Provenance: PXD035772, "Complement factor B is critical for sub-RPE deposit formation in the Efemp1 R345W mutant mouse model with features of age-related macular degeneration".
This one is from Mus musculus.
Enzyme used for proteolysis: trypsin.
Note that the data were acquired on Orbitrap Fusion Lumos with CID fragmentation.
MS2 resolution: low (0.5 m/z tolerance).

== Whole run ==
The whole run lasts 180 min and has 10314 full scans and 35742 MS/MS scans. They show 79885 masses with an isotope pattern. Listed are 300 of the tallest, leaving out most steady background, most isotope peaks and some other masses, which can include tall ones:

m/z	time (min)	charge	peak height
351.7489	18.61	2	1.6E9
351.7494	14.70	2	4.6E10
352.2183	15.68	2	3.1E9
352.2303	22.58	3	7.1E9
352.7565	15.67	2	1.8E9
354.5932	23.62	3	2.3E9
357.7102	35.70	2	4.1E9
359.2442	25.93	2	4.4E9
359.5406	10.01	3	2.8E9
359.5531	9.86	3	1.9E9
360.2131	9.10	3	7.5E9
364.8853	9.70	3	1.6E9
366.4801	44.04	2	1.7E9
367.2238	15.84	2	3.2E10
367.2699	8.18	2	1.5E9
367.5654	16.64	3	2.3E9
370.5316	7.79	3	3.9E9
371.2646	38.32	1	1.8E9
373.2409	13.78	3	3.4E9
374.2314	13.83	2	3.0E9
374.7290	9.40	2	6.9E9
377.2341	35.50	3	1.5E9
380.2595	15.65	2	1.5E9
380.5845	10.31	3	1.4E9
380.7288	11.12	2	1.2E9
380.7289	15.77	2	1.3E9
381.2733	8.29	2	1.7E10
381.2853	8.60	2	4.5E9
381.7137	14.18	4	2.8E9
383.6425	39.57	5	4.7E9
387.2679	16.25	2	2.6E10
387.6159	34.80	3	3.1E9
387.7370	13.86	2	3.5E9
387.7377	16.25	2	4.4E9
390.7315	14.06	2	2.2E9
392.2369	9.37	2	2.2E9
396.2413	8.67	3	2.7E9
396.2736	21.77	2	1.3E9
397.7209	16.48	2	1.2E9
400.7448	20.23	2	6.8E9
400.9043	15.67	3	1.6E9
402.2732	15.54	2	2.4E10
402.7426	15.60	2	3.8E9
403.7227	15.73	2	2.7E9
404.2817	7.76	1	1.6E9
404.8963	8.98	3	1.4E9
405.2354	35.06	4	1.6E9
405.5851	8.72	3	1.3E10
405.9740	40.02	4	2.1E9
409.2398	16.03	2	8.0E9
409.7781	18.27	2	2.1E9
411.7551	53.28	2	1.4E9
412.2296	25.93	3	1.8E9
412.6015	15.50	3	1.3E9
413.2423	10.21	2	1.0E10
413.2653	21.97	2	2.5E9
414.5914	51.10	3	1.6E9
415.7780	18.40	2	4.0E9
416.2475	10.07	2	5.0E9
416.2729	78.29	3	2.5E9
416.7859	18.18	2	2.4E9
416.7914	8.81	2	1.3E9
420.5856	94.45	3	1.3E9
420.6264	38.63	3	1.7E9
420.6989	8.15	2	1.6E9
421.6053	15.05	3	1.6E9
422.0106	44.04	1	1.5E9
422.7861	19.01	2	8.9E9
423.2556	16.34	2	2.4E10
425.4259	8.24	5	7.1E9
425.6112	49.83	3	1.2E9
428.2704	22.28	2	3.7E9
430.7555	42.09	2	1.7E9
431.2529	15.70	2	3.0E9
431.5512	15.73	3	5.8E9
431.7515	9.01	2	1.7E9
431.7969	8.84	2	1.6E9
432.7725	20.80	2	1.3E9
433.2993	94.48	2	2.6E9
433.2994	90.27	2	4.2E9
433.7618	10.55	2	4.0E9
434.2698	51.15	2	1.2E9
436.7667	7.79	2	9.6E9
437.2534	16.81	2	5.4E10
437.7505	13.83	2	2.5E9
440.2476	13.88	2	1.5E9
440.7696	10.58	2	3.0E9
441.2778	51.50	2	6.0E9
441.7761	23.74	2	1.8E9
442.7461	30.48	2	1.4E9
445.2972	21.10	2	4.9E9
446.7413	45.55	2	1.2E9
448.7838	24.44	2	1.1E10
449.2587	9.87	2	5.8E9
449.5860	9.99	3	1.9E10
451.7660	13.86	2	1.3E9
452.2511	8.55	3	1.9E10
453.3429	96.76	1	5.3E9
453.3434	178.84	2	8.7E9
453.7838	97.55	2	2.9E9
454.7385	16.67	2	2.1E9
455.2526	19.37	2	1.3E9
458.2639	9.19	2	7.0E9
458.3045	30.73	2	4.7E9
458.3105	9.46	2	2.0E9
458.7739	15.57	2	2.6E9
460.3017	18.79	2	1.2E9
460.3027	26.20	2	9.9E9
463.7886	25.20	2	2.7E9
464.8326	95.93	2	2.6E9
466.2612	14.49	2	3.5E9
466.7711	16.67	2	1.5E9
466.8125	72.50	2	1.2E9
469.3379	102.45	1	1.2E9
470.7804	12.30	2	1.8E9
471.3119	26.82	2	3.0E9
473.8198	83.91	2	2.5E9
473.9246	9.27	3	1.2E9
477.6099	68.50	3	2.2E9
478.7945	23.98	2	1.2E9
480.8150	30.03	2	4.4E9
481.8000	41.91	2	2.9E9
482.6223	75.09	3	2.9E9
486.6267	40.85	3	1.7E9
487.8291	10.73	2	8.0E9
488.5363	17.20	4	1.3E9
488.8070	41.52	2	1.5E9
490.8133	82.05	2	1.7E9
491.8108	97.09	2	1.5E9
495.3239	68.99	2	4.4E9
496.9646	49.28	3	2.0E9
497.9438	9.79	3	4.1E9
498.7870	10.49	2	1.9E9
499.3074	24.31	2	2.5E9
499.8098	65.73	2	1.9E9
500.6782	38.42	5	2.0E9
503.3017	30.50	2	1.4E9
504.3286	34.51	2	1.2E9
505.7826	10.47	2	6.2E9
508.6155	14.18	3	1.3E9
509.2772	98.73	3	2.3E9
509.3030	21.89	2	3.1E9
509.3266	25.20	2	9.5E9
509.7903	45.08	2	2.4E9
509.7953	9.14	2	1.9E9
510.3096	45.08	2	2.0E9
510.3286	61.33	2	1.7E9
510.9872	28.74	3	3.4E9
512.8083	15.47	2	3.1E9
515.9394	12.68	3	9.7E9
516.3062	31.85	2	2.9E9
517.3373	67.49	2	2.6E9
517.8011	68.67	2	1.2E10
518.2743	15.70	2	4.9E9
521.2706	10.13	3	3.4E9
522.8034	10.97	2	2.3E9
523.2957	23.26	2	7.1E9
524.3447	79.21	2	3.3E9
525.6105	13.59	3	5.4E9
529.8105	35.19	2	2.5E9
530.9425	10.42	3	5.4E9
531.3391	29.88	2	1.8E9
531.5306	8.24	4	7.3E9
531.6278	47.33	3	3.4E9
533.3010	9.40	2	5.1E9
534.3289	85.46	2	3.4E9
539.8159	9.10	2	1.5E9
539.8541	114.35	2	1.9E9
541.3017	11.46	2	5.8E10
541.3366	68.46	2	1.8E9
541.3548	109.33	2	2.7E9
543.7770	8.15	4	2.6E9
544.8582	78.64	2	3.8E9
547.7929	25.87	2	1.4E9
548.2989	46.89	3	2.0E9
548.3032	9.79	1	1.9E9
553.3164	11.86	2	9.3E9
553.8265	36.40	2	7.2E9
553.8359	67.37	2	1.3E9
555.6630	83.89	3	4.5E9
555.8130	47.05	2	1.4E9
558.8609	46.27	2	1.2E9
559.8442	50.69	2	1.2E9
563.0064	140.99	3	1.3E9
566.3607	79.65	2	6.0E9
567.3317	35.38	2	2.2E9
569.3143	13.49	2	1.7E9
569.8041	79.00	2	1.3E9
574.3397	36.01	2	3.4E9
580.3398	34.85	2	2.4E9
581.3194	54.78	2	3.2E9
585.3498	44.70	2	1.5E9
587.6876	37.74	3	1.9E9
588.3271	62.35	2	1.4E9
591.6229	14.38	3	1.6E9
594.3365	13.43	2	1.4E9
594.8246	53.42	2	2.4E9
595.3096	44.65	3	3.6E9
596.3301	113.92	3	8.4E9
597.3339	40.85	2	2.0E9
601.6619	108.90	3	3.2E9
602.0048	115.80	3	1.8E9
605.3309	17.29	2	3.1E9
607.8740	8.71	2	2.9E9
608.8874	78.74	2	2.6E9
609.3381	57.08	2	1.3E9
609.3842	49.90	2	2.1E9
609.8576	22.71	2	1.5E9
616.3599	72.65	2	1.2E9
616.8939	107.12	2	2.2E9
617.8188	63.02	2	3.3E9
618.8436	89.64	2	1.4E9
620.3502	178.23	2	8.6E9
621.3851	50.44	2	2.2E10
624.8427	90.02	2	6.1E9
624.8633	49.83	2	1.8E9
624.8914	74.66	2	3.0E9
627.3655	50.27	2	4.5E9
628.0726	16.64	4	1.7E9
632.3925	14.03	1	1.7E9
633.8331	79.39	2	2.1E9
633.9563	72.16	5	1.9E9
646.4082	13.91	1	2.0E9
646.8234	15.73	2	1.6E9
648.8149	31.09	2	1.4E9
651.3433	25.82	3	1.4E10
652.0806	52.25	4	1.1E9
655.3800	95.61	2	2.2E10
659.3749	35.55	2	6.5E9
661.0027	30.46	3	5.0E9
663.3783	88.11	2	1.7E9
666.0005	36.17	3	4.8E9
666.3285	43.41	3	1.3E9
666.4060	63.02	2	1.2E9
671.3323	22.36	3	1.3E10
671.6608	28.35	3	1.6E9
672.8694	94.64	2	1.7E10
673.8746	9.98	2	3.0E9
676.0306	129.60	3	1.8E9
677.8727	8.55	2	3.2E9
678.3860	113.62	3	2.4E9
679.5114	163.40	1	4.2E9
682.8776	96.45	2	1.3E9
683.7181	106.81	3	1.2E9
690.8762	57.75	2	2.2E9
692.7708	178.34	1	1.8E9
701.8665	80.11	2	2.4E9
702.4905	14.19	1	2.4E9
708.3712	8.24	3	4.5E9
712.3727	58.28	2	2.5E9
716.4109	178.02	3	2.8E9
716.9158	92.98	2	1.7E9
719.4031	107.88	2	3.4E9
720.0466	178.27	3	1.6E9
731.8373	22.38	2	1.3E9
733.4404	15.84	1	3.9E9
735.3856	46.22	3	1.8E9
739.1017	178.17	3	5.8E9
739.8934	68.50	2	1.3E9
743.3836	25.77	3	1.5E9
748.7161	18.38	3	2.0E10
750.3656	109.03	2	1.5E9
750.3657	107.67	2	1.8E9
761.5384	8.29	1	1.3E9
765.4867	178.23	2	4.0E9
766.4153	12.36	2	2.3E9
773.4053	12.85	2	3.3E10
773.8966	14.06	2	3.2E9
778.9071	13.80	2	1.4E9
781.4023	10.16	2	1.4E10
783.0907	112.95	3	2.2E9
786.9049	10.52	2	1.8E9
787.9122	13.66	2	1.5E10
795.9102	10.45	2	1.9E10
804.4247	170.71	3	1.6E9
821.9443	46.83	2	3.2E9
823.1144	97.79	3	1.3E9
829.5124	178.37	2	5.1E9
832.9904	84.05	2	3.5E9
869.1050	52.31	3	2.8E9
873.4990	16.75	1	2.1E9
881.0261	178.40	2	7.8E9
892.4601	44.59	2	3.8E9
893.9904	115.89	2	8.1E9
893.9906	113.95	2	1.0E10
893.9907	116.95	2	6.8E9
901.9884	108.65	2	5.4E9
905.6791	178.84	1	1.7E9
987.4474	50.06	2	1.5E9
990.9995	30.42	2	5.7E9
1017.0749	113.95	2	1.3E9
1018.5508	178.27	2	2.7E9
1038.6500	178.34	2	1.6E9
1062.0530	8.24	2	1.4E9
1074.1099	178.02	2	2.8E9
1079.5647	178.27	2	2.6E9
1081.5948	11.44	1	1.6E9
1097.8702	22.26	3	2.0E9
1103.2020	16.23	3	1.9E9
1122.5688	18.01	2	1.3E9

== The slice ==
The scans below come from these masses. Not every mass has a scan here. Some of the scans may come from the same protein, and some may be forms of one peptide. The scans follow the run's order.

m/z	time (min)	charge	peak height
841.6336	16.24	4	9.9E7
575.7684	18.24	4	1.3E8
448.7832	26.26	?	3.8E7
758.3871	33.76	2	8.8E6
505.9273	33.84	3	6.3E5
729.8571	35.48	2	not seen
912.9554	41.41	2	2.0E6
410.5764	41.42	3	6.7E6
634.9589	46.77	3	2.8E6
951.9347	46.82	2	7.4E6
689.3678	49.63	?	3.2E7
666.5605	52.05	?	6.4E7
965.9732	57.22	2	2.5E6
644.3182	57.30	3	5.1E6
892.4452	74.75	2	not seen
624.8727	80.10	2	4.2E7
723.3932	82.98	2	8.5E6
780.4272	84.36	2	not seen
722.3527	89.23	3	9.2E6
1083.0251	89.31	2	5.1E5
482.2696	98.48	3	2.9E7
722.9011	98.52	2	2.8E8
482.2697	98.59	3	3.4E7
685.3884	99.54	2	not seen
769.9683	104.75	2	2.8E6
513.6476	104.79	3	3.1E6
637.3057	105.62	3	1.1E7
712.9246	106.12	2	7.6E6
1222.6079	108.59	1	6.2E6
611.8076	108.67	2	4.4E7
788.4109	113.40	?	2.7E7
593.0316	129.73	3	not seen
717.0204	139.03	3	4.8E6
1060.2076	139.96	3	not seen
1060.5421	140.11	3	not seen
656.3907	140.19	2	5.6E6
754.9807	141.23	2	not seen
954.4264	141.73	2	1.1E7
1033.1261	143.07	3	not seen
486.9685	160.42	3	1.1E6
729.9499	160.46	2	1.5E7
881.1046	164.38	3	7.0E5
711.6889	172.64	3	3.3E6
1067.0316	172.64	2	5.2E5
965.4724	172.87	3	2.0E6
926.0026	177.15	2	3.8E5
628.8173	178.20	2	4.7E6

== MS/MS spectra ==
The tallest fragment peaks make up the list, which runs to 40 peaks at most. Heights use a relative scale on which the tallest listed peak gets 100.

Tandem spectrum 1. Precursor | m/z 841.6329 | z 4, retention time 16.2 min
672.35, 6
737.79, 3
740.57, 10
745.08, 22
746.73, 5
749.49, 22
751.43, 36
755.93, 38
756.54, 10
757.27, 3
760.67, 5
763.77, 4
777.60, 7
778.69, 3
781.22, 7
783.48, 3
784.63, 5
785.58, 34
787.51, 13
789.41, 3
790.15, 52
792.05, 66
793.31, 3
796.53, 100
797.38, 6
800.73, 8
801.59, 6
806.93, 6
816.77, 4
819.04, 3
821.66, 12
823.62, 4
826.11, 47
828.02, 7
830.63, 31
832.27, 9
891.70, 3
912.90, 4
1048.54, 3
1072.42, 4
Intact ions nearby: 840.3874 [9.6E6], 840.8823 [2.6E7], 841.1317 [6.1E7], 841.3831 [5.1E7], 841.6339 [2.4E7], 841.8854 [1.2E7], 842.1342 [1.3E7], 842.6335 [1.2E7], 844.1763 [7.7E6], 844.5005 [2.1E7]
Labelled peaks: nothing assigned
Peptide matches: unassigned

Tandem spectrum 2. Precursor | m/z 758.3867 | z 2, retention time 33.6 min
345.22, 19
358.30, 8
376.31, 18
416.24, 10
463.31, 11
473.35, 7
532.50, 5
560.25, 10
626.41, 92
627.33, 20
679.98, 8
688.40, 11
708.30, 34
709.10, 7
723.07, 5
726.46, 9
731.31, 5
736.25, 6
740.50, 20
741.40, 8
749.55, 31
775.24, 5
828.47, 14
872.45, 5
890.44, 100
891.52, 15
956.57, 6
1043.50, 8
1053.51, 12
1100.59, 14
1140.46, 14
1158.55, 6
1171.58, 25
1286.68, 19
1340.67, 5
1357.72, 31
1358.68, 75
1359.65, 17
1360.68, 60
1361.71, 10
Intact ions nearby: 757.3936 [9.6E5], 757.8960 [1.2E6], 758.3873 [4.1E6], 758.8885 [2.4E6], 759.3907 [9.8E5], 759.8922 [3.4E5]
Labelled peaks: 345.22 b_1, 358.30 y_1-H2O, 376.31 y_1, 416.24 b_2, 463.31 y_2, 473.35 b_3, 532.50 a_4, 560.25 b_4, 626.41 y_3, 627.33 y_3 isotope, 688.40 b_5, 741.40 y_4, 749.55 precursor-H2O(2+), 775.24 b_6, 828.47 y_5, 872.45 b_7-H2O, 890.44 b_7, 891.52 b_7 isotope, 956.57 y_6, 1043.50 y_7, 1053.51 b_8, 1100.59 y_8, 1140.46 b_9, 1171.58 y_9
Peptide matches: {"[+229.1629]-DAGSQSDYSK[+229.1629]": "firm, 99%"}

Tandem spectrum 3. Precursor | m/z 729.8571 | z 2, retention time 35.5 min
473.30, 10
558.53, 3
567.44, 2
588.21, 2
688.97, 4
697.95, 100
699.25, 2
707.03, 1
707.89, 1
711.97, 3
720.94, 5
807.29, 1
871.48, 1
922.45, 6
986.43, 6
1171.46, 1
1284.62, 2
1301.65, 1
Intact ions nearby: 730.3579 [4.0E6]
Labelled peaks: 473.30 y_4, 699.25 y_6-H2O, 720.94 precursor-H2O(2+), 871.48 b_5, 986.43 b_6, 1171.46 b_8, 1284.62 b_9
Peptide matches: {"[+229.1629]-TTYM[+15.9949]EDGQIR": "good, 90%"}

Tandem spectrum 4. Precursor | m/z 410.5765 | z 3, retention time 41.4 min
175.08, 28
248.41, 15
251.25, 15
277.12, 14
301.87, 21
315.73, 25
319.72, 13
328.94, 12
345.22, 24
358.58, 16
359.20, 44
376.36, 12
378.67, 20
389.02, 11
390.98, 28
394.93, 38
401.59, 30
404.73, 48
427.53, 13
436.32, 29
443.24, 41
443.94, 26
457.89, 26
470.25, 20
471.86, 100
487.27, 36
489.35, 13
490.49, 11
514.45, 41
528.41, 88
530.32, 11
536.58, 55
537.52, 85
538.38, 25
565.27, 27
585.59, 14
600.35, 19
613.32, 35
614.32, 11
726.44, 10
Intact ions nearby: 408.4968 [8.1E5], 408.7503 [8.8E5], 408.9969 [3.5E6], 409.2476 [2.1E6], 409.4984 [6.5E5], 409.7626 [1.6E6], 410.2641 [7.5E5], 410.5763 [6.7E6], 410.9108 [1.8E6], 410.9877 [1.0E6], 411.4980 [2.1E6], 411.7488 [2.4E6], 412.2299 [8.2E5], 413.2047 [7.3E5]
Labelled peaks: 175.08 y_1, 251.25 b_2(2+), 315.73 b_3(2+), 345.22 b_1, 359.20 y_3, 404.73 precursor-H2O(3+), 436.32 b_5(2+), 443.24 y_7(2+), 470.25 y_4-NH3, 471.86 b_6(2+), 487.27 y_4, 528.41 b_7(2+), 600.35 y_5, 613.32 b_3-NH3, 614.32 b_3-NH3 isotope
Peptide matches: {"[+229.1629]-DRELQALR": "firm, 99%"}

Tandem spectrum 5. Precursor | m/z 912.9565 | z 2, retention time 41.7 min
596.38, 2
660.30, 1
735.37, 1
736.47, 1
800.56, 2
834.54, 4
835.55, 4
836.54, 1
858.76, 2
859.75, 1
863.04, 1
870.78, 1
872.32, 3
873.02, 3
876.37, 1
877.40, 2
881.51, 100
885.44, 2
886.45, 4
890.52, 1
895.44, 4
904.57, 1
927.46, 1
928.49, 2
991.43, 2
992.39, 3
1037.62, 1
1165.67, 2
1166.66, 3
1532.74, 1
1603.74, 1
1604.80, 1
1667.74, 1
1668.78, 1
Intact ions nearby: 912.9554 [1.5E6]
Labelled peaks: 660.30 b_4, 834.54 y_6, 876.37 b_6, 991.43 b_7, 1165.67 y_9
Peptide matches: {"[+229.1629]-PM[+15.9949]ADESDVSGSQK[+229.1629]": "tentative, 55%", "[+229.1629]-P[+15.9949]MADESDVSGSQK[+229.1629]": "speculative, 20%"}

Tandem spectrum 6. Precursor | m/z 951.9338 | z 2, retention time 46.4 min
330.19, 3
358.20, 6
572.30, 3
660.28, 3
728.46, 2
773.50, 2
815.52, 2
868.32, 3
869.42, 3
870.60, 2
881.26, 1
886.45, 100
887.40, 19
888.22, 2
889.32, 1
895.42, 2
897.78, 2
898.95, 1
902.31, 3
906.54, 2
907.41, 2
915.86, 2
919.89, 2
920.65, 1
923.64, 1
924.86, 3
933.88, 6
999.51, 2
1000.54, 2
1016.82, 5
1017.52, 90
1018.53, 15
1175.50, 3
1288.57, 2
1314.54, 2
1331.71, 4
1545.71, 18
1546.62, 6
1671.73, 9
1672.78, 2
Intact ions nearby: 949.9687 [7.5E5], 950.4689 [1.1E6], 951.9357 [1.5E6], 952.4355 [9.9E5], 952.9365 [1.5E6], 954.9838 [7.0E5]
Labelled peaks: 358.20 b_1, 572.30 y_5, 728.46 b_4, 815.52 b_5, 868.32 y_8-H2O, 869.42 y_8-NH3, 870.60 y_8-NH3 isotope, 886.45 y_8, 887.40 y_8 isotope, 999.51 b_7-H2O, 1000.54 b_7-NH3, 1017.52 b_7, 1018.53 b_7 isotope, 1175.50 y_11, 1331.71 b_10, 1545.71 y_14, 1546.62 y_14 isotope, 1671.73 b_13, 1672.78 b_13 isotope
Peptide matches: {"[+229.1629]-QPC[+57.0215]LSSDPGC[+57.0215]PQDGR": "firm, 99%"}

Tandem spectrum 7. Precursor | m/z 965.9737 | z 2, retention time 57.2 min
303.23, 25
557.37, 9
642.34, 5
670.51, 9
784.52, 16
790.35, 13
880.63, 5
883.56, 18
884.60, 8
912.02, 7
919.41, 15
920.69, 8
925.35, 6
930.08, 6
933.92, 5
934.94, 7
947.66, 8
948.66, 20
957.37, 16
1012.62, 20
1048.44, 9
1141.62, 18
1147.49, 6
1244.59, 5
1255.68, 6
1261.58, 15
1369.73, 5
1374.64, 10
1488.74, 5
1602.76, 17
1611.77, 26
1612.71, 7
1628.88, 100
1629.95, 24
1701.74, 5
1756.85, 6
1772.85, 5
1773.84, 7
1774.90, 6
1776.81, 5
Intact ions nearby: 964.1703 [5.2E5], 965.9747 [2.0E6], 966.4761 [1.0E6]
Labelled peaks: 303.23 y_2, 557.37 b_3, 642.34 a_4, 670.51 b_4, 784.52 b_5, 790.35 y_7, 883.56 b_6, 884.60 b_6 isotope, 919.41 y_8, 1012.62 b_7, 1048.44 y_9, 1141.62 b_8, 1147.49 y_10, 1244.59 y_11-NH3, 1255.68 b_9, 1261.58 y_11, 1369.73 b_10, 1374.64 y_12, 1488.74 y_13, 1602.76 y_14, 1611.77 b_13-NH3, 1612.71 b_13-NH3 isotope, 1628.88 b_13, 1629.95 b_13 isotope, 1756.85 b_14
Peptide matches: {"[+229.1629]-VNNLNVEENNSGDQR": "firm, 99%"}

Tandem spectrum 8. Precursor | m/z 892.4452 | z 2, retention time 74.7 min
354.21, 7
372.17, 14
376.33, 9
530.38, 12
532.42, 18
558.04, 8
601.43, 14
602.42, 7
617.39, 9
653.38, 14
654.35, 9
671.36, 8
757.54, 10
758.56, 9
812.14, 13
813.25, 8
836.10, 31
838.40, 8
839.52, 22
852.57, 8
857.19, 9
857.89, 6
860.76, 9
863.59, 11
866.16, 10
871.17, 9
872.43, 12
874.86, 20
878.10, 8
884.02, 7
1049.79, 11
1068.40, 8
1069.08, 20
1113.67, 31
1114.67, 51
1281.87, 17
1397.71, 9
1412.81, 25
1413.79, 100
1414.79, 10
Labelled peaks: nothing assigned
Peptide matches: unassigned

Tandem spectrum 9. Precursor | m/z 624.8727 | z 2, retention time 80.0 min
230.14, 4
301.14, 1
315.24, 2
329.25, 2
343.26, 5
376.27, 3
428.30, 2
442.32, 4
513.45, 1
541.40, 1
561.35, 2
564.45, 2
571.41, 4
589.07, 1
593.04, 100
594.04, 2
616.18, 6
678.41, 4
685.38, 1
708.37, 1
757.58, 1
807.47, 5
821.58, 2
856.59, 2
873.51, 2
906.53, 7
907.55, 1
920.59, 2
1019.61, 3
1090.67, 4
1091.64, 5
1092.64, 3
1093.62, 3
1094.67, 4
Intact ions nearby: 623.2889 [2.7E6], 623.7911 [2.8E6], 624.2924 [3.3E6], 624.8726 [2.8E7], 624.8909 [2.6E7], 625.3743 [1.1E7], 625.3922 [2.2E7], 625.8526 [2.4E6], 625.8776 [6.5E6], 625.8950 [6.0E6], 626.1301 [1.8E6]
Labelled peaks: 343.26 b_1, 376.27 y_1, 442.32 b_2, 571.41 b_3, 678.41 y_4, 807.47 y_5, 873.51 b_6, 906.53 y_6, 907.55 y_6 isotope
Peptide matches: {"[+229.1629]-LVENGMK[+229.1629]": "firm, 99%"}

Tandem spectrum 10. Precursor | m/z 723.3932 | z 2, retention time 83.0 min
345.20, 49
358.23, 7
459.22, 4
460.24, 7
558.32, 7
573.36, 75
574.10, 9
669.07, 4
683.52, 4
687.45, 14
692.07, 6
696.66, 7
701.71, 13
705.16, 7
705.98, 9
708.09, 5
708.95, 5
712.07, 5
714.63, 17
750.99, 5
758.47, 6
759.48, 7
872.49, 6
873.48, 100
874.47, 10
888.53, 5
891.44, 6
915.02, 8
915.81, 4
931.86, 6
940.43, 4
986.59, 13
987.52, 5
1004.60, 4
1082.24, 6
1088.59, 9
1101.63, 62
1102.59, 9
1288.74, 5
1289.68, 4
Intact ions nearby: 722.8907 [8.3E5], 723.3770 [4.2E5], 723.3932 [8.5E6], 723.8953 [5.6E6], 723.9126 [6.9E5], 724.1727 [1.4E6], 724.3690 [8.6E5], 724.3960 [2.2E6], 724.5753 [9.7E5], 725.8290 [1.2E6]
Labelled peaks: 345.20 y_3, 358.23 b_1, 459.22 b_2, 460.24 y_4, 558.32 b_3, 573.36 y_5, 687.45 b_4, 714.63 precursor-H2O(2+), 758.47 b_5, 759.48 y_7, 873.48 b_6, 874.47 b_6 isotope, 888.53 y_8, 986.59 b_7, 1088.59 y_10, 1101.63 b_8, 1102.59 b_8 isotope
Peptide matches: {"[+229.1629]-QTVEADIN[+0.9840]GLR": "firm, 99%"}

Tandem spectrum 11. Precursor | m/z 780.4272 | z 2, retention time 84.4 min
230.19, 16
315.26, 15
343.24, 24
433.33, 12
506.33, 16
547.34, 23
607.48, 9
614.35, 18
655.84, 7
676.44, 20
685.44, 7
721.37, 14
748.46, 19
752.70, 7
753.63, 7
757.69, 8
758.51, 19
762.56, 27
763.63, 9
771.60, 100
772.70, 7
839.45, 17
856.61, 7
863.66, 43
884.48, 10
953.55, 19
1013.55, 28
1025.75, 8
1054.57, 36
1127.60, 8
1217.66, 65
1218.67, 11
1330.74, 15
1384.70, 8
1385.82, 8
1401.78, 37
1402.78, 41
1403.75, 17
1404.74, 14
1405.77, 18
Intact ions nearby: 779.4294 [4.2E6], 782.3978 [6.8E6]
Labelled peaks: 315.26 a_1, 343.24 b_1, 433.33 y_2, 506.33 b_2, 547.34 y_3, 607.48 b_3, 676.44 y_4, 721.37 b_4, 771.60 precursor-H2O(2+), 839.45 y_5, 856.61 a_5, 884.48 b_5, 953.55 y_6, 1013.55 b_6, 1054.57 y_7, 1127.60 b_7, 1217.66 y_8, 1218.67 y_8 isotope
Peptide matches: {"[+229.1629]-IYTNYENGK[+229.1629]": "firm, 99%"}

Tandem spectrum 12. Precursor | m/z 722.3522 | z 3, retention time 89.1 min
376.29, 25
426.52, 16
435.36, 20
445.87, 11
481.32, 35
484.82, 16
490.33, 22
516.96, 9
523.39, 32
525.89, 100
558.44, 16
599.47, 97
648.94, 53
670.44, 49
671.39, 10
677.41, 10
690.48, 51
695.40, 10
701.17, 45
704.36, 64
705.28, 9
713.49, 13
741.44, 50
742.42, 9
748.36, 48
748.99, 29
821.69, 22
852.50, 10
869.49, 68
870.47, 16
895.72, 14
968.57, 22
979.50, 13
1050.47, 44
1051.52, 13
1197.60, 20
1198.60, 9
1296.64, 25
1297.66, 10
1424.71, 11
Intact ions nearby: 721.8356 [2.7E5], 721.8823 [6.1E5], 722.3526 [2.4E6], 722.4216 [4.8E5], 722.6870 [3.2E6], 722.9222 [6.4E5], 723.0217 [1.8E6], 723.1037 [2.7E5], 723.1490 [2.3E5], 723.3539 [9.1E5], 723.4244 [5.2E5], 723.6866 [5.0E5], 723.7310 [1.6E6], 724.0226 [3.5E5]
Labelled peaks: 376.29 y_1, 435.36 y_5(2+), 481.32 b_7-H2O(2+), 484.82 y_6(2+), 490.33 b_7(2+), 516.96 b_8-H2O(2+), 523.39 y_2, 525.89 b_8(2+), 558.44 y_7(2+), 599.47 b_9(2+), 648.94 b_10(2+), 670.44 y_3, 671.39 y_3 isotope, 741.44 y_4, 742.42 y_4 isotope, 748.36 b_12(2+), 852.50 y_5-NH3, 869.49 y_5, 870.47 y_5 isotope, 895.72 b_14(2+), 968.57 y_6, 979.50 b_7, 1050.47 b_8, 1051.52 b_8 isotope, 1197.60 b_9, 1198.60 b_9 isotope, 1296.64 b_10, 1297.66 b_10 isotope, 1424.71 b_11
Peptide matches: {"[+229.1629]-SC[+57.0215]TNESAAFVQAM[+15.9949]M[+15.9949]K[+229.1629]": "firm, 99%"}

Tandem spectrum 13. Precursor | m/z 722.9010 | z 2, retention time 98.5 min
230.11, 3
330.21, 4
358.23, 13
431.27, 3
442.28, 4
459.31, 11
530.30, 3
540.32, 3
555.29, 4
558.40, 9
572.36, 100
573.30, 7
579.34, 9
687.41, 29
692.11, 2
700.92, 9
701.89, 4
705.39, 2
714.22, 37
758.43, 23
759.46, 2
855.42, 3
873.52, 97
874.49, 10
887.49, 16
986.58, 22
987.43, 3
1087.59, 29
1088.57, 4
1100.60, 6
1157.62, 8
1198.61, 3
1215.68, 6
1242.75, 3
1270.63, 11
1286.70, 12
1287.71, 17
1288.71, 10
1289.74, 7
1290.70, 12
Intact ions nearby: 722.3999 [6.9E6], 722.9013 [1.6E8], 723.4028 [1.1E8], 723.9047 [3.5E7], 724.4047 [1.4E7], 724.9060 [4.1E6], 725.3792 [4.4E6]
Relative to scan 10, the neutral mass is about 0.98 Da lighter. The peaks in common include that scan's b_1, b_3 and b_6.
Labelled peaks: 330.21 a_1, 358.23 b_1, 431.27 a_2, 459.31 y_4 or b_2, 530.30 a_3, 540.32 b_3-H2O, 555.29 y_5-NH3, 558.40 b_3, 572.36 y_5, 573.30 y_5 isotope, 687.41 y_6 or b_4, 714.22 precursor-H2O(2+), 758.43 y_7 or b_5, 855.42 b_6-H2O, 873.52 b_6, 874.49 b_6 isotope, 887.49 y_8, 986.58 y_9 or b_7, 1087.59 y_10, 1088.57 y_10 isotope, 1100.60 b_8, 1157.62 b_9, 1242.75 a_10, 1270.63 b_10
Peptide matches: {"[+229.1629]-QTVEADINGLR": "firm, 99%"}

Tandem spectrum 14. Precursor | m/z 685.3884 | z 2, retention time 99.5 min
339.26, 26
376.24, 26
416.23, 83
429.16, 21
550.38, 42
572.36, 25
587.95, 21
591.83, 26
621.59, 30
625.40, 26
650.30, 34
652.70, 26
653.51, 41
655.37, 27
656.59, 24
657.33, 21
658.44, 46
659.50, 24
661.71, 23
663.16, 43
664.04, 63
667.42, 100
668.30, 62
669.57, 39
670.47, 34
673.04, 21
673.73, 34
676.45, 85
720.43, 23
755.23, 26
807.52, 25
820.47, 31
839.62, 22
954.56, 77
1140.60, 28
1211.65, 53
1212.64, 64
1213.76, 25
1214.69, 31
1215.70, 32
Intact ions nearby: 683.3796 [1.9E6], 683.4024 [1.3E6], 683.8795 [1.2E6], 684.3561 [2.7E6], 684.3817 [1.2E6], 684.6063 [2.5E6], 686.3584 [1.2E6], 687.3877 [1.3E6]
Labelled peaks: 376.24 y_1, 416.23 b_2, 550.38 y_3, 650.30 b_4, 676.45 precursor-H2O(2+), 720.43 y_5, 807.52 y_6, 820.47 b_6, 954.56 y_7
Peptide matches: {"[+229.1629]-ADFSGISSK[+229.1629]": "firm, 99%"}

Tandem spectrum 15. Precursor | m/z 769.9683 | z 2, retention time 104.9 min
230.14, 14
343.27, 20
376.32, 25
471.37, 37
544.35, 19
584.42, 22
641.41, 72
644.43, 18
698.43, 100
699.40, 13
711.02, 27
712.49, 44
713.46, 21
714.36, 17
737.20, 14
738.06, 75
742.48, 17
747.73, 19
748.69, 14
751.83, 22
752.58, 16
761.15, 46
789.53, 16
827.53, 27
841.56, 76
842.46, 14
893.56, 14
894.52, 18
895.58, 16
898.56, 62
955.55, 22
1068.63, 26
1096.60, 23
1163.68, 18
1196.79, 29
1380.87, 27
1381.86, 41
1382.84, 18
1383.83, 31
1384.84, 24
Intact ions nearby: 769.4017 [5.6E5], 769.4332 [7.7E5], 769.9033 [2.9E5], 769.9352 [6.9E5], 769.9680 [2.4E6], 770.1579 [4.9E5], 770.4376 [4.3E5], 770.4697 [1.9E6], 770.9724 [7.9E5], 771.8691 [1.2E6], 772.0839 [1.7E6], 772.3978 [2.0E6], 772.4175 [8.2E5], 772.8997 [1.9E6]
Labelled peaks: 343.27 b_1, 376.32 y_1, 471.37 b_2, 544.35 y_3, 584.42 b_3, 641.41 y_4, 698.43 y_5, 699.40 y_5 isotope, 712.49 b_4, 713.46 b_4 isotope, 761.15 precursor-H2O(2+), 827.53 y_6, 841.56 b_5, 842.46 b_5 isotope, 898.56 b_6, 955.55 y_7, 1068.63 y_8, 1163.68 b_9, 1196.79 y_9
Peptide matches: {"[+229.1629]-IQLQEGPPAK[+229.1629]": "firm, 99%"}

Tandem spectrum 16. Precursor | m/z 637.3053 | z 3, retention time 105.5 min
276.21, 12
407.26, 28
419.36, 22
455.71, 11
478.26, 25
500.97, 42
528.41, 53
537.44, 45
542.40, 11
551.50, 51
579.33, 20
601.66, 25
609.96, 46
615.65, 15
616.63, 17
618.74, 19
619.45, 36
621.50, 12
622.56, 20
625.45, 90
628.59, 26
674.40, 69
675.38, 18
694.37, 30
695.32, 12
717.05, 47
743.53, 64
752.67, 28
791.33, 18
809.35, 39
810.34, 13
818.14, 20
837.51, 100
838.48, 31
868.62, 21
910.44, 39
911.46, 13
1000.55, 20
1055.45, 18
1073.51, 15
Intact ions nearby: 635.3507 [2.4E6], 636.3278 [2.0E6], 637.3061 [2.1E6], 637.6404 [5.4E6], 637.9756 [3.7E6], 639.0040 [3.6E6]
Labelled peaks: 276.21 y_2, 407.26 y_3, 419.36 b_5(2+), 455.71 y_8(2+), 478.26 y_4, 500.97 b_6(2+), 537.44 y_9(2+), 542.40 b_7-H2O(2+), 551.50 b_7(2+), 579.33 y_5, 618.74 y_10(2+), 674.40 b_4, 694.37 y_6, 695.32 y_6 isotope, 717.05 b_10(2+), 743.53 b_11-H2O(2+), 752.67 b_11(2+), 791.33 y_7-H2O, 809.35 y_7, 810.34 y_7 isotope, 818.14 b_12(2+), 837.51 b_5, 838.48 b_5 isotope, 868.62 b_13(2+), 910.44 y_8, 911.46 y_8 isotope, 1000.55 b_6, 1055.45 y_9-H2O, 1073.51 y_9
Peptide matches: {"[+229.1629]-TETLYYTDDTAMTR": "firm, 99%"}

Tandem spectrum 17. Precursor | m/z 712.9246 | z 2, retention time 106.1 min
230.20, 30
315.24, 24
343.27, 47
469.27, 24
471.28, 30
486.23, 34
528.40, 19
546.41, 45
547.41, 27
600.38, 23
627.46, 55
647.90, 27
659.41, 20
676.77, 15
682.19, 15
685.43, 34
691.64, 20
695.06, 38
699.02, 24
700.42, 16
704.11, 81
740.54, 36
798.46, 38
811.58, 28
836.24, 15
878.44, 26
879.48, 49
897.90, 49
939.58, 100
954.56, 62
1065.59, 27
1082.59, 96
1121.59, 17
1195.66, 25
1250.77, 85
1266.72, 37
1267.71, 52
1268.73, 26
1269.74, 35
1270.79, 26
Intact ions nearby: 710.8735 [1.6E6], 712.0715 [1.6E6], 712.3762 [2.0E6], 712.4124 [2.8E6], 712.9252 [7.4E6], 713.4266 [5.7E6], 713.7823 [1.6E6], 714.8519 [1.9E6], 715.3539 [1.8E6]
Labelled peaks: 315.24 a_1, 343.27 b_1, 469.27 y_4-NH3, 471.28 b_2, 486.23 y_4, 528.40 b_3, 627.46 b_4, 685.43 y_6, 704.11 precursor-H2O(2+), 740.54 b_5, 798.46 y_7, 811.58 b_6, 939.58 b_7, 954.56 y_9, 1065.59 y_10-NH3, 1082.59 y_10, 1250.77 b_10
Peptide matches: {"[+229.1629]-IQGVIAQPVDR": "firm, 99%"}

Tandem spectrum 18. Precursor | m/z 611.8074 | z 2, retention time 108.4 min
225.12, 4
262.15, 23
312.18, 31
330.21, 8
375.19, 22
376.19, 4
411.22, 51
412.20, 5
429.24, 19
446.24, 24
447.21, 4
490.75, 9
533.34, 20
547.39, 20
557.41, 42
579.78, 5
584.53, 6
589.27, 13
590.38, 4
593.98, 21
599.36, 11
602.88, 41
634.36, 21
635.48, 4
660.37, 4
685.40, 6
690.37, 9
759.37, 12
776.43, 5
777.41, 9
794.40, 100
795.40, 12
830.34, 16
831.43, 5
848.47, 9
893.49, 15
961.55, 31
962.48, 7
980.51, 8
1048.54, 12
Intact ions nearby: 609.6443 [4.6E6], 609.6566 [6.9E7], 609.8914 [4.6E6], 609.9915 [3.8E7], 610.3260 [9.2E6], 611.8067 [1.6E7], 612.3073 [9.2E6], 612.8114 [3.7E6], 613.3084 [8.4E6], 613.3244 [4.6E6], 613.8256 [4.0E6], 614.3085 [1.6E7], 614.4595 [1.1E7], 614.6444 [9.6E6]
Labelled peaks: 225.12 b_2-H2O, 262.15 y_2, 312.18 b_3-H2O, 330.21 b_3, 375.19 y_3, 376.19 y_3 isotope, 411.22 b_4-H2O, 429.24 b_4, 446.24 y_4, 490.75 y_9(2+), 533.34 y_5, 547.39 y_10(2+), 589.27 b_5, 590.38 b_5 isotope, 602.88 precursor-H2O(2+), 634.36 y_6, 635.48 y_6 isotope, 690.37 b_6, 759.37 b_7-H2O, 776.43 y_7-H2O, 777.41 b_7, 794.40 y_7, 795.40 y_7 isotope, 830.34 b_8-H2O, 848.47 b_8, 893.49 y_8, 961.55 b_9, 980.51 y_9, 1048.54 b_10
Peptide matches: {"[+42.0106]-SLSVC[+57.0215]TSALSR": "firm, 99%"}

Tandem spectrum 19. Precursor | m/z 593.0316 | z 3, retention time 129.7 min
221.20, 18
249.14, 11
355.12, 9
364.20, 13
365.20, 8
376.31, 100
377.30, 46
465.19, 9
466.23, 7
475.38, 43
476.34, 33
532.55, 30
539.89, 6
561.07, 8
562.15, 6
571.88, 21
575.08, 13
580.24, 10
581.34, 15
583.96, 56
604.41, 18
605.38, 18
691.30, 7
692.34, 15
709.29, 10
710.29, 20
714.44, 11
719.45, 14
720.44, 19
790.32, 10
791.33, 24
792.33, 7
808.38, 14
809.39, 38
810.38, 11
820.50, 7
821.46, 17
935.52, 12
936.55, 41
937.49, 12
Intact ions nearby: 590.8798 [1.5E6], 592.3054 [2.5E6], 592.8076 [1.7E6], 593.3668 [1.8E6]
Labelled peaks: 376.31 y_1, 532.55 y_8(2+), 539.89 b_8(2+), 714.44 b_4
Peptide matches: {"[+229.1629]-VM[+15.9949]HTPPLGPILK[+229.1629]": "good, 90%"}

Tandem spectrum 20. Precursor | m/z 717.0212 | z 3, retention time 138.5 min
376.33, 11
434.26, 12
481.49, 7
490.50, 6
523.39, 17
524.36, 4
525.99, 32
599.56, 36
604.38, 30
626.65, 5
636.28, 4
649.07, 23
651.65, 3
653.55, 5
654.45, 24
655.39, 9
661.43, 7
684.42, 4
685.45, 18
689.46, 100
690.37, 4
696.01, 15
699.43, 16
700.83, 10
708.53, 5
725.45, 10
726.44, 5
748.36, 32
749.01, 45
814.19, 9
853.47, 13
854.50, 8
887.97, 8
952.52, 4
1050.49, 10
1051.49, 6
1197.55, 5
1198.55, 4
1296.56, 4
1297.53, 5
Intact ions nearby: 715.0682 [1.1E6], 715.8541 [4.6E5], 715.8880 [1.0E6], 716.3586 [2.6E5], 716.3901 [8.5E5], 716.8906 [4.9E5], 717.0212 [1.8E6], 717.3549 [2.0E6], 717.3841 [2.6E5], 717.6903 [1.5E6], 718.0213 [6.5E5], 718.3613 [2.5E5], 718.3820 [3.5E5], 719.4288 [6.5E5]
Against scan 12, the neutral mass is about 15.99 Da lighter. The peaks in common include scan 12's b_8(2+), b_9, b_9(2+), b_10, b_10(2+), b_12(2+), y_1 and y_2. Moved by the same mass: that scan's y_3 to 654.45, y_4 to 725.45, y_5 to 853.47, y_6 to 952.52.
Labelled peaks: 376.33 y_1, 481.49 b_7-H2O(2+), 490.50 b_7(2+), 523.39 y_2, 524.36 y_2 isotope, 525.99 b_8(2+), 599.56 b_9(2+), 649.07 b_10(2+), 654.45 y_3, 655.39 y_3 isotope, 725.45 y_4, 726.44 y_4 isotope, 748.36 b_12(2+), 814.19 b_13(2+), 853.47 y_5, 854.50 y_5 isotope, 952.52 y_6, 1050.49 b_8, 1051.49 b_8 isotope, 1197.55 b_9, 1198.55 b_9 isotope, 1296.56 b_10
Peptide matches: {"[+229.1629]-SC[+57.0215]TNESAAFVQAMM[+15.9949]K[+229.1629]": "good, 90%"}

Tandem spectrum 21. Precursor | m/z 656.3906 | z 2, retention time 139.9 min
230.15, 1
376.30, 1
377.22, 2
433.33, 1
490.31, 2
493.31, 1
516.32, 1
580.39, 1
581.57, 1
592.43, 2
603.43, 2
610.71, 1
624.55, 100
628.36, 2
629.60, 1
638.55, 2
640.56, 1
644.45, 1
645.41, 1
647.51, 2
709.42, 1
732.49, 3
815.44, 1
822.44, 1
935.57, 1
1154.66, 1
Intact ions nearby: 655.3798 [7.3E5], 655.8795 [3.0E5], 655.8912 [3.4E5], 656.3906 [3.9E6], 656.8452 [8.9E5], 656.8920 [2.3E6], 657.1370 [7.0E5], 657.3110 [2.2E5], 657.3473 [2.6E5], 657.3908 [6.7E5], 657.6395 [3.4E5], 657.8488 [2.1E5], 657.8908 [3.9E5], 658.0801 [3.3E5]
Labelled peaks: 376.30 y_1, 433.33 y_2, 580.39 y_3, 603.43 b_3, 647.51 precursor-H2O(2+), 732.49 b_4
Peptide matches: {"[+229.1629]-FLLEM[+15.9949]GK[+229.1629]": "good, 90%"}

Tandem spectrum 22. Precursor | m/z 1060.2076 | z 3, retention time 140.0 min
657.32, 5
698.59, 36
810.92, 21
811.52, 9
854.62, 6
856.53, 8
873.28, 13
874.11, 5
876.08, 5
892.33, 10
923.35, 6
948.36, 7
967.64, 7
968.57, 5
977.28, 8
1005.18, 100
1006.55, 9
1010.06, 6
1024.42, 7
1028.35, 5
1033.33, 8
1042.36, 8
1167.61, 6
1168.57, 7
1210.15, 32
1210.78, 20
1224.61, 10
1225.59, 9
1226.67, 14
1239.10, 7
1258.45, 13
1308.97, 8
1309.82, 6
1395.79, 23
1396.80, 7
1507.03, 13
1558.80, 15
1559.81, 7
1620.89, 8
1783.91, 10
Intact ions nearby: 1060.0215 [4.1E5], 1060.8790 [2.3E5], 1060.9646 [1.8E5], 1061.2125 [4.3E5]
Labelled peaks: 657.32 b_11(2+), 698.59 y_10(2+), 810.92 y_12(2+), 854.62 y_13(2+), 856.53 b_6, 892.33 b_16(2+), 967.64 y_6, 968.57 y_6 isotope, 977.28 y_16(2+), 1033.33 b_19(2+), 1226.67 b_10, 1395.79 y_10, 1558.80 b_14, 1559.81 b_14 isotope, 1620.89 y_12, 1783.91 b_16
Peptide matches: {"[+229.1629]-M[+15.9949]VPPDAPSSVSTGSPQPPSFTYAQQK[+229.1629]": "tentative, 60%"}

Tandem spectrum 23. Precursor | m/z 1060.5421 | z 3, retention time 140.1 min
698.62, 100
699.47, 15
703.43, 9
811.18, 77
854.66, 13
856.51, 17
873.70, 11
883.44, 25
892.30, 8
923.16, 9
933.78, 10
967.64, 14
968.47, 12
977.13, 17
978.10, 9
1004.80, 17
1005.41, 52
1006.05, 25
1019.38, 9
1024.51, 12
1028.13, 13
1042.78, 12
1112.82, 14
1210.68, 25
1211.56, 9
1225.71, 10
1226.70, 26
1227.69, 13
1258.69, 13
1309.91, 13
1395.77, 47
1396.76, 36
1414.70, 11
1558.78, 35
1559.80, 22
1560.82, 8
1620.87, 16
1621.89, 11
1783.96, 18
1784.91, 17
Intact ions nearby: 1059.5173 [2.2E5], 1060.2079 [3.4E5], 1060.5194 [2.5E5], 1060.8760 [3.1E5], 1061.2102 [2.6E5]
Labelled peaks: 698.62 y_10(2+), 703.43 y_4, 811.18 y_12(2+), 854.66 y_13(2+), 856.51 b_6, 883.44 y_14(2+) or b_16-H2O(2+), 933.78 y_15(2+), 967.64 y_6, 977.13 y_16(2+), 1226.70 b_10, 1227.69 b_10 isotope, 1395.77 y_10, 1396.76 y_10 isotope, 1414.70 b_12, 1558.78 b_14, 1559.80 b_14 isotope, 1620.87 y_12, 1621.89 y_12 isotope, 1783.96 b_16, 1784.91 b_16 isotope
Peptide matches: {"[+229.1629]-M[+15.9949]VPPDAPSSVSTGSPQPPSFTYAQQK[+229.1629] with an M+1 precursor": "tentative, 45%", "[+229.1629]-MVP[+15.9949]PDAPSSVSTGSPQPPSFTYAQQK[+229.1629] with an M+1 precursor": "speculative, 20%", "[+229.1629]-MVPP[+15.9949]DAPSSVSTGSPQPPSFTYAQQK[+229.1629] with an M+1 precursor": "speculative, 20%"}

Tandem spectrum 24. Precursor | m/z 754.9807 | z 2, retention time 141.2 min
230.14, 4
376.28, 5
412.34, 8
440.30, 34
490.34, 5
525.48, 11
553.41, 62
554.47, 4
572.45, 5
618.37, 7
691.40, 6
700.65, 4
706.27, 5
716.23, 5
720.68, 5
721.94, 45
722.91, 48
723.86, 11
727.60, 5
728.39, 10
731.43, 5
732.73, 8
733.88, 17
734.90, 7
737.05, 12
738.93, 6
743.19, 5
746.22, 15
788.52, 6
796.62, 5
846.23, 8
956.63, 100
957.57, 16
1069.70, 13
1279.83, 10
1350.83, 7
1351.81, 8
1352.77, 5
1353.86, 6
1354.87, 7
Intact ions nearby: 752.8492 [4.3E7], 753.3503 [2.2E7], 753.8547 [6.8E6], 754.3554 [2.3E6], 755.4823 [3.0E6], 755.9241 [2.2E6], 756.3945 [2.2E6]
Labelled peaks: 376.28 y_1, 412.34 a_2, 440.30 b_2, 490.34 y_2, 525.48 a_3, 553.41 b_3, 554.47 b_3 isotope, 618.37 y_3, 731.43 y_4, 746.22 precursor-H2O(2+), 788.52 y_5, 956.63 y_7, 957.57 y_7 isotope, 1069.70 y_8
Peptide matches: {"[+229.1629]-PLLPAGIQNK[+229.1629]": "firm, 99%"}

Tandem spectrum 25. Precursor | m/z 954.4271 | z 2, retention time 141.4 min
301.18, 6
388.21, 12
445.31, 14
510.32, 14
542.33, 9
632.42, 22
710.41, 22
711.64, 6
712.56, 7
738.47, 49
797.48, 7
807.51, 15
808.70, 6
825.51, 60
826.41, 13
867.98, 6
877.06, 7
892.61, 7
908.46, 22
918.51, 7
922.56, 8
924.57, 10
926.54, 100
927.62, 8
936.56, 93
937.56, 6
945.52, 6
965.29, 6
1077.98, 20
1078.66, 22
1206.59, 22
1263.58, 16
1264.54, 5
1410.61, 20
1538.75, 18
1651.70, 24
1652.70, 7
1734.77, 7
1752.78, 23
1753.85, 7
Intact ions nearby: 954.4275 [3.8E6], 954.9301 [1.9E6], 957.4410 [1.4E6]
Labelled peaks: nothing assigned
Peptide matches: not identified

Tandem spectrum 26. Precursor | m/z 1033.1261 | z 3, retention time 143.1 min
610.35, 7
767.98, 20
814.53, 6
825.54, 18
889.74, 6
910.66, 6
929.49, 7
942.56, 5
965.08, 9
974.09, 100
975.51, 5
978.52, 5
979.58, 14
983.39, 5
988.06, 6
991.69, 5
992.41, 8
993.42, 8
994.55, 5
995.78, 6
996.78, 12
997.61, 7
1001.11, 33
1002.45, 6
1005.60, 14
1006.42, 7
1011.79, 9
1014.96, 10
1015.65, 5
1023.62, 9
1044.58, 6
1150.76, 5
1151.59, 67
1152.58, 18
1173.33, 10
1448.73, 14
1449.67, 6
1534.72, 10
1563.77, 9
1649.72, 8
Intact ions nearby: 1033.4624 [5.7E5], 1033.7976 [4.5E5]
Labelled peaks: 610.35 y_3, 767.98 y_11(2+), 814.53 y_5, 825.54 y_12(2+), 929.49 y_6, 965.08 y_15-H2O(2+), 974.09 y_15(2+), 1005.60 b_7-H2O, 1006.42 b_7-H2O isotope, 1023.62 b_7, 1044.58 y_7, 1151.59 b_8, 1152.58 b_8 isotope, 1448.73 b_11, 1449.67 b_11 isotope, 1534.72 y_11, 1563.77 b_12, 1649.72 y_12
Peptide matches: {"[+229.1629]-GEPYM[+15.9949]SIQPAEDPDDYDDGFSM[+15.9949]K[+229.1629]": "good, 90%"}

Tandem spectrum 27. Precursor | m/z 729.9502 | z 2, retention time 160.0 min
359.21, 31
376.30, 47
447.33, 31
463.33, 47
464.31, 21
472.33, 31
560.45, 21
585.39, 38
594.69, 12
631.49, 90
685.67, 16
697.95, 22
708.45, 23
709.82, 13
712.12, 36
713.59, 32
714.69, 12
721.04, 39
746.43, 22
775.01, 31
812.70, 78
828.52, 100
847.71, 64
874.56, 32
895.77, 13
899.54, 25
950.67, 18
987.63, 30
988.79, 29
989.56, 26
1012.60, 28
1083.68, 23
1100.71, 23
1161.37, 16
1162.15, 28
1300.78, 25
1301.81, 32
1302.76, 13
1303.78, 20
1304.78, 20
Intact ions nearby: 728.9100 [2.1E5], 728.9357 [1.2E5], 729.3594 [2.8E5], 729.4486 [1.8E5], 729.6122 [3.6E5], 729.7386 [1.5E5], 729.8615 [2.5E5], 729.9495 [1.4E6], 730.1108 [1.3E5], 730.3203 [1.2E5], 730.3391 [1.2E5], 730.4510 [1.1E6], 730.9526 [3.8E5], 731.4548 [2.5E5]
Labelled peaks: 359.21 b_1, 376.30 y_1, 447.33 y_2, 472.33 b_2, 560.45 y_3, 585.39 b_3, 631.49 y_4, 713.59 b_4, 714.69 b_4 isotope, 721.04 precursor-H2O(2+), 746.43 y_5, 828.52 b_5, 874.56 y_6, 899.54 b_6, 987.63 y_7, 1012.60 b_7, 1083.68 b_8, 1100.71 y_8
Peptide matches: {"[+229.1629]-ELLQDALAK[+229.1629]": "firm, 99%"}

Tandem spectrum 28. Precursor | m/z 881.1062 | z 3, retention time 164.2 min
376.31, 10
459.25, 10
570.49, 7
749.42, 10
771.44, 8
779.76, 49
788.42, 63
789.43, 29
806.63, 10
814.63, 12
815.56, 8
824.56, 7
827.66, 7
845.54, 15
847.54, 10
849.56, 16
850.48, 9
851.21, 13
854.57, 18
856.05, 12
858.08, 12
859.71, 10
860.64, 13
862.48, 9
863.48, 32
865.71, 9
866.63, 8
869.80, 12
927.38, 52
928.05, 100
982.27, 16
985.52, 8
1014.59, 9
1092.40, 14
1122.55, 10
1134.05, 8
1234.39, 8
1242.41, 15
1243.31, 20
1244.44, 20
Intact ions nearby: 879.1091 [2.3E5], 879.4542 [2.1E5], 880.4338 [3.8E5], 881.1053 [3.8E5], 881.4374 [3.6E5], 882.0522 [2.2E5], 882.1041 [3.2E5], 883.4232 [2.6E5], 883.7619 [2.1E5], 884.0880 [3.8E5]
Labelled peaks: 376.31 y_1, 459.25 b_2, 570.49 y_7(2+), 749.42 y_4, 771.44 b_5-NH3, 788.42 b_5, 789.43 b_5 isotope, 814.63 y_11(2+), 927.38 y_13(2+), 1014.59 b_7, 1092.40 y_16(2+), 1122.55 y_7-NH3
Peptide matches: {"[+229.1629]-NDTLDPELFVEC[+57.0215]TEC[+57.0215]GRK[+229.1629]": "good, 90%"}

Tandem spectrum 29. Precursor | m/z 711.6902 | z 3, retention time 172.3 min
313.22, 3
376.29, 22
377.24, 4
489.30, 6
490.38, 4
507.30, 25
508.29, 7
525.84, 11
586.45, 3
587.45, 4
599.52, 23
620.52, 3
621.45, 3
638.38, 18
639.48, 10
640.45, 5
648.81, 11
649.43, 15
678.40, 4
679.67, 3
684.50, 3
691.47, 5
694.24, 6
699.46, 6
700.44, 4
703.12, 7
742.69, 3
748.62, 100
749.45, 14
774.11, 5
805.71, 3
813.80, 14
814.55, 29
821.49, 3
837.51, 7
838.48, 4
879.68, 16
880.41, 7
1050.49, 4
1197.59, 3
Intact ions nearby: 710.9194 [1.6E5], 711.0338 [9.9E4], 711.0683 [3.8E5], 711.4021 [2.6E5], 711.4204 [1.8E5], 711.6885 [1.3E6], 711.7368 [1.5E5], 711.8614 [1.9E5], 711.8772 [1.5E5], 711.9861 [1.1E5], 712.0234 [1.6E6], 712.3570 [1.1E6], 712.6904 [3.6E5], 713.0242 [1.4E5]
Relative to scan 20, this peptide measures about 15.99 Da lighter. Shared peaks include scan 20's b_8, b_8(2+), b_9, b_9(2+), b_10(2+), b_12(2+), b_13(2+) and y_1. Moved by the same mass: scan 20's y_2 to 507.30, y_3 to 638.38, y_5 to 837.51.
Labelled peaks: 376.29 y_1, 377.24 y_1 isotope, 489.30 y_2-H2O, 507.30 y_2, 508.29 y_2 isotope, 525.84 b_8(2+), 599.52 b_9(2+), 638.38 y_3, 639.48 y_3 isotope, 648.81 b_10(2+), 691.47 y_4-H2O, 748.62 b_12(2+), 813.80 b_13(2+), 821.49 b_5, 837.51 y_5, 838.48 y_5 isotope, 879.68 b_14(2+), 880.41 a_6, 1050.49 b_8, 1197.59 b_9
Peptide matches: {"[+229.1629]-SC[+57.0215]TNESAAFVQAMMK[+229.1629]": "firm, 99%"}

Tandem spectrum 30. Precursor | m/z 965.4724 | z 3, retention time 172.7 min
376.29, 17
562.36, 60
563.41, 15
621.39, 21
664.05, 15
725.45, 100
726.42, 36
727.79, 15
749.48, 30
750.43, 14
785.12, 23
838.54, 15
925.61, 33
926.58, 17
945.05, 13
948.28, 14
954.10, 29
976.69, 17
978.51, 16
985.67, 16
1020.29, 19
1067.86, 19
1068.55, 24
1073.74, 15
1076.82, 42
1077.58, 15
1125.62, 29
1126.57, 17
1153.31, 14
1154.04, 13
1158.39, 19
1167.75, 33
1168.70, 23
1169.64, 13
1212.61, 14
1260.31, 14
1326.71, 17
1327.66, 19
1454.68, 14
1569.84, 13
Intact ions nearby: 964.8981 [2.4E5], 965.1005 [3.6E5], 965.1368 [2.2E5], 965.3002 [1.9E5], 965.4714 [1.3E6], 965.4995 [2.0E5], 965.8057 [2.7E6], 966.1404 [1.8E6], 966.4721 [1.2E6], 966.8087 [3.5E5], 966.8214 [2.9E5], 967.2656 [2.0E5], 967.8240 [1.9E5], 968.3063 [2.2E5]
Labelled peaks: 376.29 y_1, 562.36 y_3, 563.41 y_3 isotope, 621.39 b_3, 664.05 y_11(2+), 725.45 y_4, 726.42 y_4 isotope, 727.79 b_11(2+), 749.48 b_4, 750.43 b_4 isotope, 785.12 y_13(2+) or b_12(2+), 838.54 y_5, 925.61 y_6, 926.58 y_6 isotope, 976.69 b_17-H2O(2+), 978.51 b_7, 985.67 b_17(2+), 1020.29 b_18-H2O(2+), 1073.74 y_19(2+), 1076.82 b_19-H2O(2+), 1125.62 b_8, 1126.57 b_8 isotope, 1212.61 b_9, 1260.31 b_22(2+), 1326.71 b_10 or y_11, 1454.68 b_11
Peptide matches: {"[+229.1629]-FMIQGGDFSNQNGTGGESIYGEK[+229.1629]": "firm, 99%"}

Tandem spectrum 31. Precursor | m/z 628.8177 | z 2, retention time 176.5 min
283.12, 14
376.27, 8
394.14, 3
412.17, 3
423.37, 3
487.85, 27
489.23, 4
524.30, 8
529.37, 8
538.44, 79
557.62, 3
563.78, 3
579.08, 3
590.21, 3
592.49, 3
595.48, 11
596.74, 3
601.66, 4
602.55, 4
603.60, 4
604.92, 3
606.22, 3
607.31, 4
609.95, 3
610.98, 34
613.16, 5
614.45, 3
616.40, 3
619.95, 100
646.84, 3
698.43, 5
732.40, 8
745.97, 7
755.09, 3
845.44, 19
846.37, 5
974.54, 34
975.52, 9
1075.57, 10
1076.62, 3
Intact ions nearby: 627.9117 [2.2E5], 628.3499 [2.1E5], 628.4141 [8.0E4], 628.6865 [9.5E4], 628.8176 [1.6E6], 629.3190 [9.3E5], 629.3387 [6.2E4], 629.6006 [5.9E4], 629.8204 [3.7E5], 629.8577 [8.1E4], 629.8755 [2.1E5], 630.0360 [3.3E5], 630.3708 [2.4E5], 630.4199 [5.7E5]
Labelled peaks: 283.12 y_2, 394.14 y_3-H2O, 412.17 y_3, 619.95 precursor-H2O(2+), 732.40 b_4, 845.44 b_5, 846.37 b_5 isotope, 974.54 b_6, 975.52 b_6 isotope, 1075.57 b_7, 1076.62 b_7 isotope
Peptide matches: {"[+229.1629]-LEMEIETY": "firm, 99%"}

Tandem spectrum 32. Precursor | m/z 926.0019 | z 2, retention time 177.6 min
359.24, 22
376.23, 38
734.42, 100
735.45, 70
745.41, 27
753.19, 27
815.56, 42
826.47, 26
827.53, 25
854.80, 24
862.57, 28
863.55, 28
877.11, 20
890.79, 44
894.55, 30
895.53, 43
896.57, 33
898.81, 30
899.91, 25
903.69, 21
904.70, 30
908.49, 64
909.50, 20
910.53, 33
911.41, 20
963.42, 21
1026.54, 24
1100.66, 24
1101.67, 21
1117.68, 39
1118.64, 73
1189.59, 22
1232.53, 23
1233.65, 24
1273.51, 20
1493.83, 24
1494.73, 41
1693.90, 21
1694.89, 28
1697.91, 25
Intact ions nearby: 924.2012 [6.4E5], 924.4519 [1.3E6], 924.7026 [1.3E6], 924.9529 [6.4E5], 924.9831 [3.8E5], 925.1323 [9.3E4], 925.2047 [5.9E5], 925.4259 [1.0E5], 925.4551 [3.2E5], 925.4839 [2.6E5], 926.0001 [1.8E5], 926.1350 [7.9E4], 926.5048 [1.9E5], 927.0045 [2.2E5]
Labelled peaks: 359.24 b_1, 376.23 y_1, 734.42 b_4, 826.47 y_5, 862.57 b_5, 1100.66 y_7-NH3, 1101.67 y_7-NH3 isotope, 1117.68 y_7, 1232.53 y_8
Peptide matches: {"[+229.1629]-EFLDQYYSSIK[+229.1629]": "firm, 99%"}

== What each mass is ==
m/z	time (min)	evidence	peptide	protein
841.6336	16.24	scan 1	unlabelled	-
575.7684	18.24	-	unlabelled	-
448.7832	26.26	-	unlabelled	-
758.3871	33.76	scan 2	[+229.1629]-DAGSQSDYSK[+229.1629]	Krt12 (or a close relative)
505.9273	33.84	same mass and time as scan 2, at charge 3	[+229.1629]-DAGSQSDYSK[+229.1629]	Krt12 (or a close relative)
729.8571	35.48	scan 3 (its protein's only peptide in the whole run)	[+229.1629]-TTYM[+15.9949]EDGQIR	Enpep (rests on one peptide)
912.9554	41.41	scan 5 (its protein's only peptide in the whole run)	[+229.1629]-PM[+15.9949]ADESDVSGSQK[+229.1629] (uncertain)	Opn1sw, if the peptide is right (rests on one peptide)
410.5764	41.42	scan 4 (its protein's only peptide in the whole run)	[+229.1629]-DRELQALR	Kif1c (rests on one peptide)
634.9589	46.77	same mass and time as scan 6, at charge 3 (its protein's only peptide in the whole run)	[+229.1629]-QPC[+57.0215]LSSDPGC[+57.0215]PQDGR	Btd (rests on one peptide)
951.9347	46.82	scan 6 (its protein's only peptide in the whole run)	[+229.1629]-QPC[+57.0215]LSSDPGC[+57.0215]PQDGR	Btd (rests on one peptide)
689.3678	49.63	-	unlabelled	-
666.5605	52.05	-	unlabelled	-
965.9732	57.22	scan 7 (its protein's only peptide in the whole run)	[+229.1629]-VNNLNVEENNSGDQR	Maged1 (rests on one peptide)
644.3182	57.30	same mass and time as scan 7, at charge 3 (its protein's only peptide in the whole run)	[+229.1629]-VNNLNVEENNSGDQR	Maged1 (rests on one peptide)
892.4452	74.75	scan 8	unlabelled	-
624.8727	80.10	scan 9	[+229.1629]-LVENGMK[+229.1629]	Acadl
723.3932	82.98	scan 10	[+229.1629]-QTVEADIN[+0.9840]GLR	Krt12 (or a close relative)
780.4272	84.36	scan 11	[+229.1629]-IYTNYENGK[+229.1629]	Gstp1
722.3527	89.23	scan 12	[+229.1629]-SC[+57.0215]TNESAAFVQAM[+15.9949]M[+15.9949]K[+229.1629]	Cpt1b
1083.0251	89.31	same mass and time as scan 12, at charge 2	[+229.1629]-SC[+57.0215]TNESAAFVQAM[+15.9949]M[+15.9949]K[+229.1629]	Cpt1b
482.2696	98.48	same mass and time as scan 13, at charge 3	[+229.1629]-QTVEADINGLR	Krt12 (or a close relative)
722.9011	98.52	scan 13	[+229.1629]-QTVEADINGLR	Krt12 (or a close relative)
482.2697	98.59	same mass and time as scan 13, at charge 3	[+229.1629]-QTVEADINGLR	Krt12 (or a close relative)
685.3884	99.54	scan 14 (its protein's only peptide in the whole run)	[+229.1629]-ADFSGISSK[+229.1629]	Serpinb6e (rests on one peptide)
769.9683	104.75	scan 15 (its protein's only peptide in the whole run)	[+229.1629]-IQLQEGPPAK[+229.1629]	Osbpl6 (rests on one peptide)
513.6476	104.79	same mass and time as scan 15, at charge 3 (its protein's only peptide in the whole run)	[+229.1629]-IQLQEGPPAK[+229.1629]	Osbpl6 (rests on one peptide)
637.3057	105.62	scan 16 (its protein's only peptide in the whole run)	[+229.1629]-TETLYYTDDTAMTR	Adprs (rests on one peptide)
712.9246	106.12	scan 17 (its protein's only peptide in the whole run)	[+229.1629]-IQGVIAQPVDR	Kiaa1549 (rests on one peptide)
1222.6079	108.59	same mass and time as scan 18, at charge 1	[+42.0106]-SLSVC[+57.0215]TSALSR	Krt12 (or a close relative)
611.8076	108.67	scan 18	[+42.0106]-SLSVC[+57.0215]TSALSR	Krt12 (or a close relative)
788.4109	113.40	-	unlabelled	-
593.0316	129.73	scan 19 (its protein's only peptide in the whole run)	[+229.1629]-VM[+15.9949]HTPPLGPILK[+229.1629]	Slc29a3 (rests on one peptide)
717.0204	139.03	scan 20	[+229.1629]-SC[+57.0215]TNESAAFVQAMM[+15.9949]K[+229.1629]	Cpt1b
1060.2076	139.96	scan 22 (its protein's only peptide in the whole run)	[+229.1629]-M[+15.9949]VPPDAPSSVSTGSPQPPSFTYAQQK[+229.1629] (uncertain)	Zyx, if the peptide is right (rests on one peptide)
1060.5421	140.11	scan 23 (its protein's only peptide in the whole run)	[+229.1629]-M[+15.9949]VPPDAPSSVSTGSPQPPSFTYAQQK[+229.1629] with an M+1 precursor (site uncertain)	Zyx (rests on one peptide)
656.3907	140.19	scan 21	[+229.1629]-FLLEM[+15.9949]GK[+229.1629]	Sv2b
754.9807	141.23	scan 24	[+229.1629]-PLLPAGIQNK[+229.1629]	Mfn1
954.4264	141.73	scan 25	unlabelled	-
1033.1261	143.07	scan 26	[+229.1629]-GEPYM[+15.9949]SIQPAEDPDDYDDGFSM[+15.9949]K[+229.1629]	Smarce1
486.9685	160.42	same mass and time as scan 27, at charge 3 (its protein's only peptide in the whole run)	[+229.1629]-ELLQDALAK[+229.1629]	Aldh3b2 (rests on one peptide)
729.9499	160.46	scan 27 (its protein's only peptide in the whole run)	[+229.1629]-ELLQDALAK[+229.1629]	Aldh3b2 (rests on one peptide)
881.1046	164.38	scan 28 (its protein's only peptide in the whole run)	[+229.1629]-NDTLDPELFVEC[+57.0215]TEC[+57.0215]GRK[+229.1629]	Ep300 (rests on one peptide)
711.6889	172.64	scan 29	[+229.1629]-SC[+57.0215]TNESAAFVQAMMK[+229.1629]	Cpt1b
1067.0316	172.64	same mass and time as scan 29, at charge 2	[+229.1629]-SC[+57.0215]TNESAAFVQAMMK[+229.1629]	Cpt1b
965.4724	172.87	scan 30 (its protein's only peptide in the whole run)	[+229.1629]-FMIQGGDFSNQNGTGGESIYGEK[+229.1629]	Ppid (rests on one peptide)
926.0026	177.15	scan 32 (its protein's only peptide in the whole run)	[+229.1629]-EFLDQYYSSIK[+229.1629]	Nos1 (rests on one peptide)
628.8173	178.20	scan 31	[+229.1629]-LEMEIETY	Krt12 (or a close relative)

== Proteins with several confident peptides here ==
- Scans 2, 10, 13, 18 and 31: 4 peptides of Keratin, type I cytoskeletal 12 (Krt12, Q64291). These scans cover residues 2-12, 162-171, 219-229 and 415-422 of its 487 residues.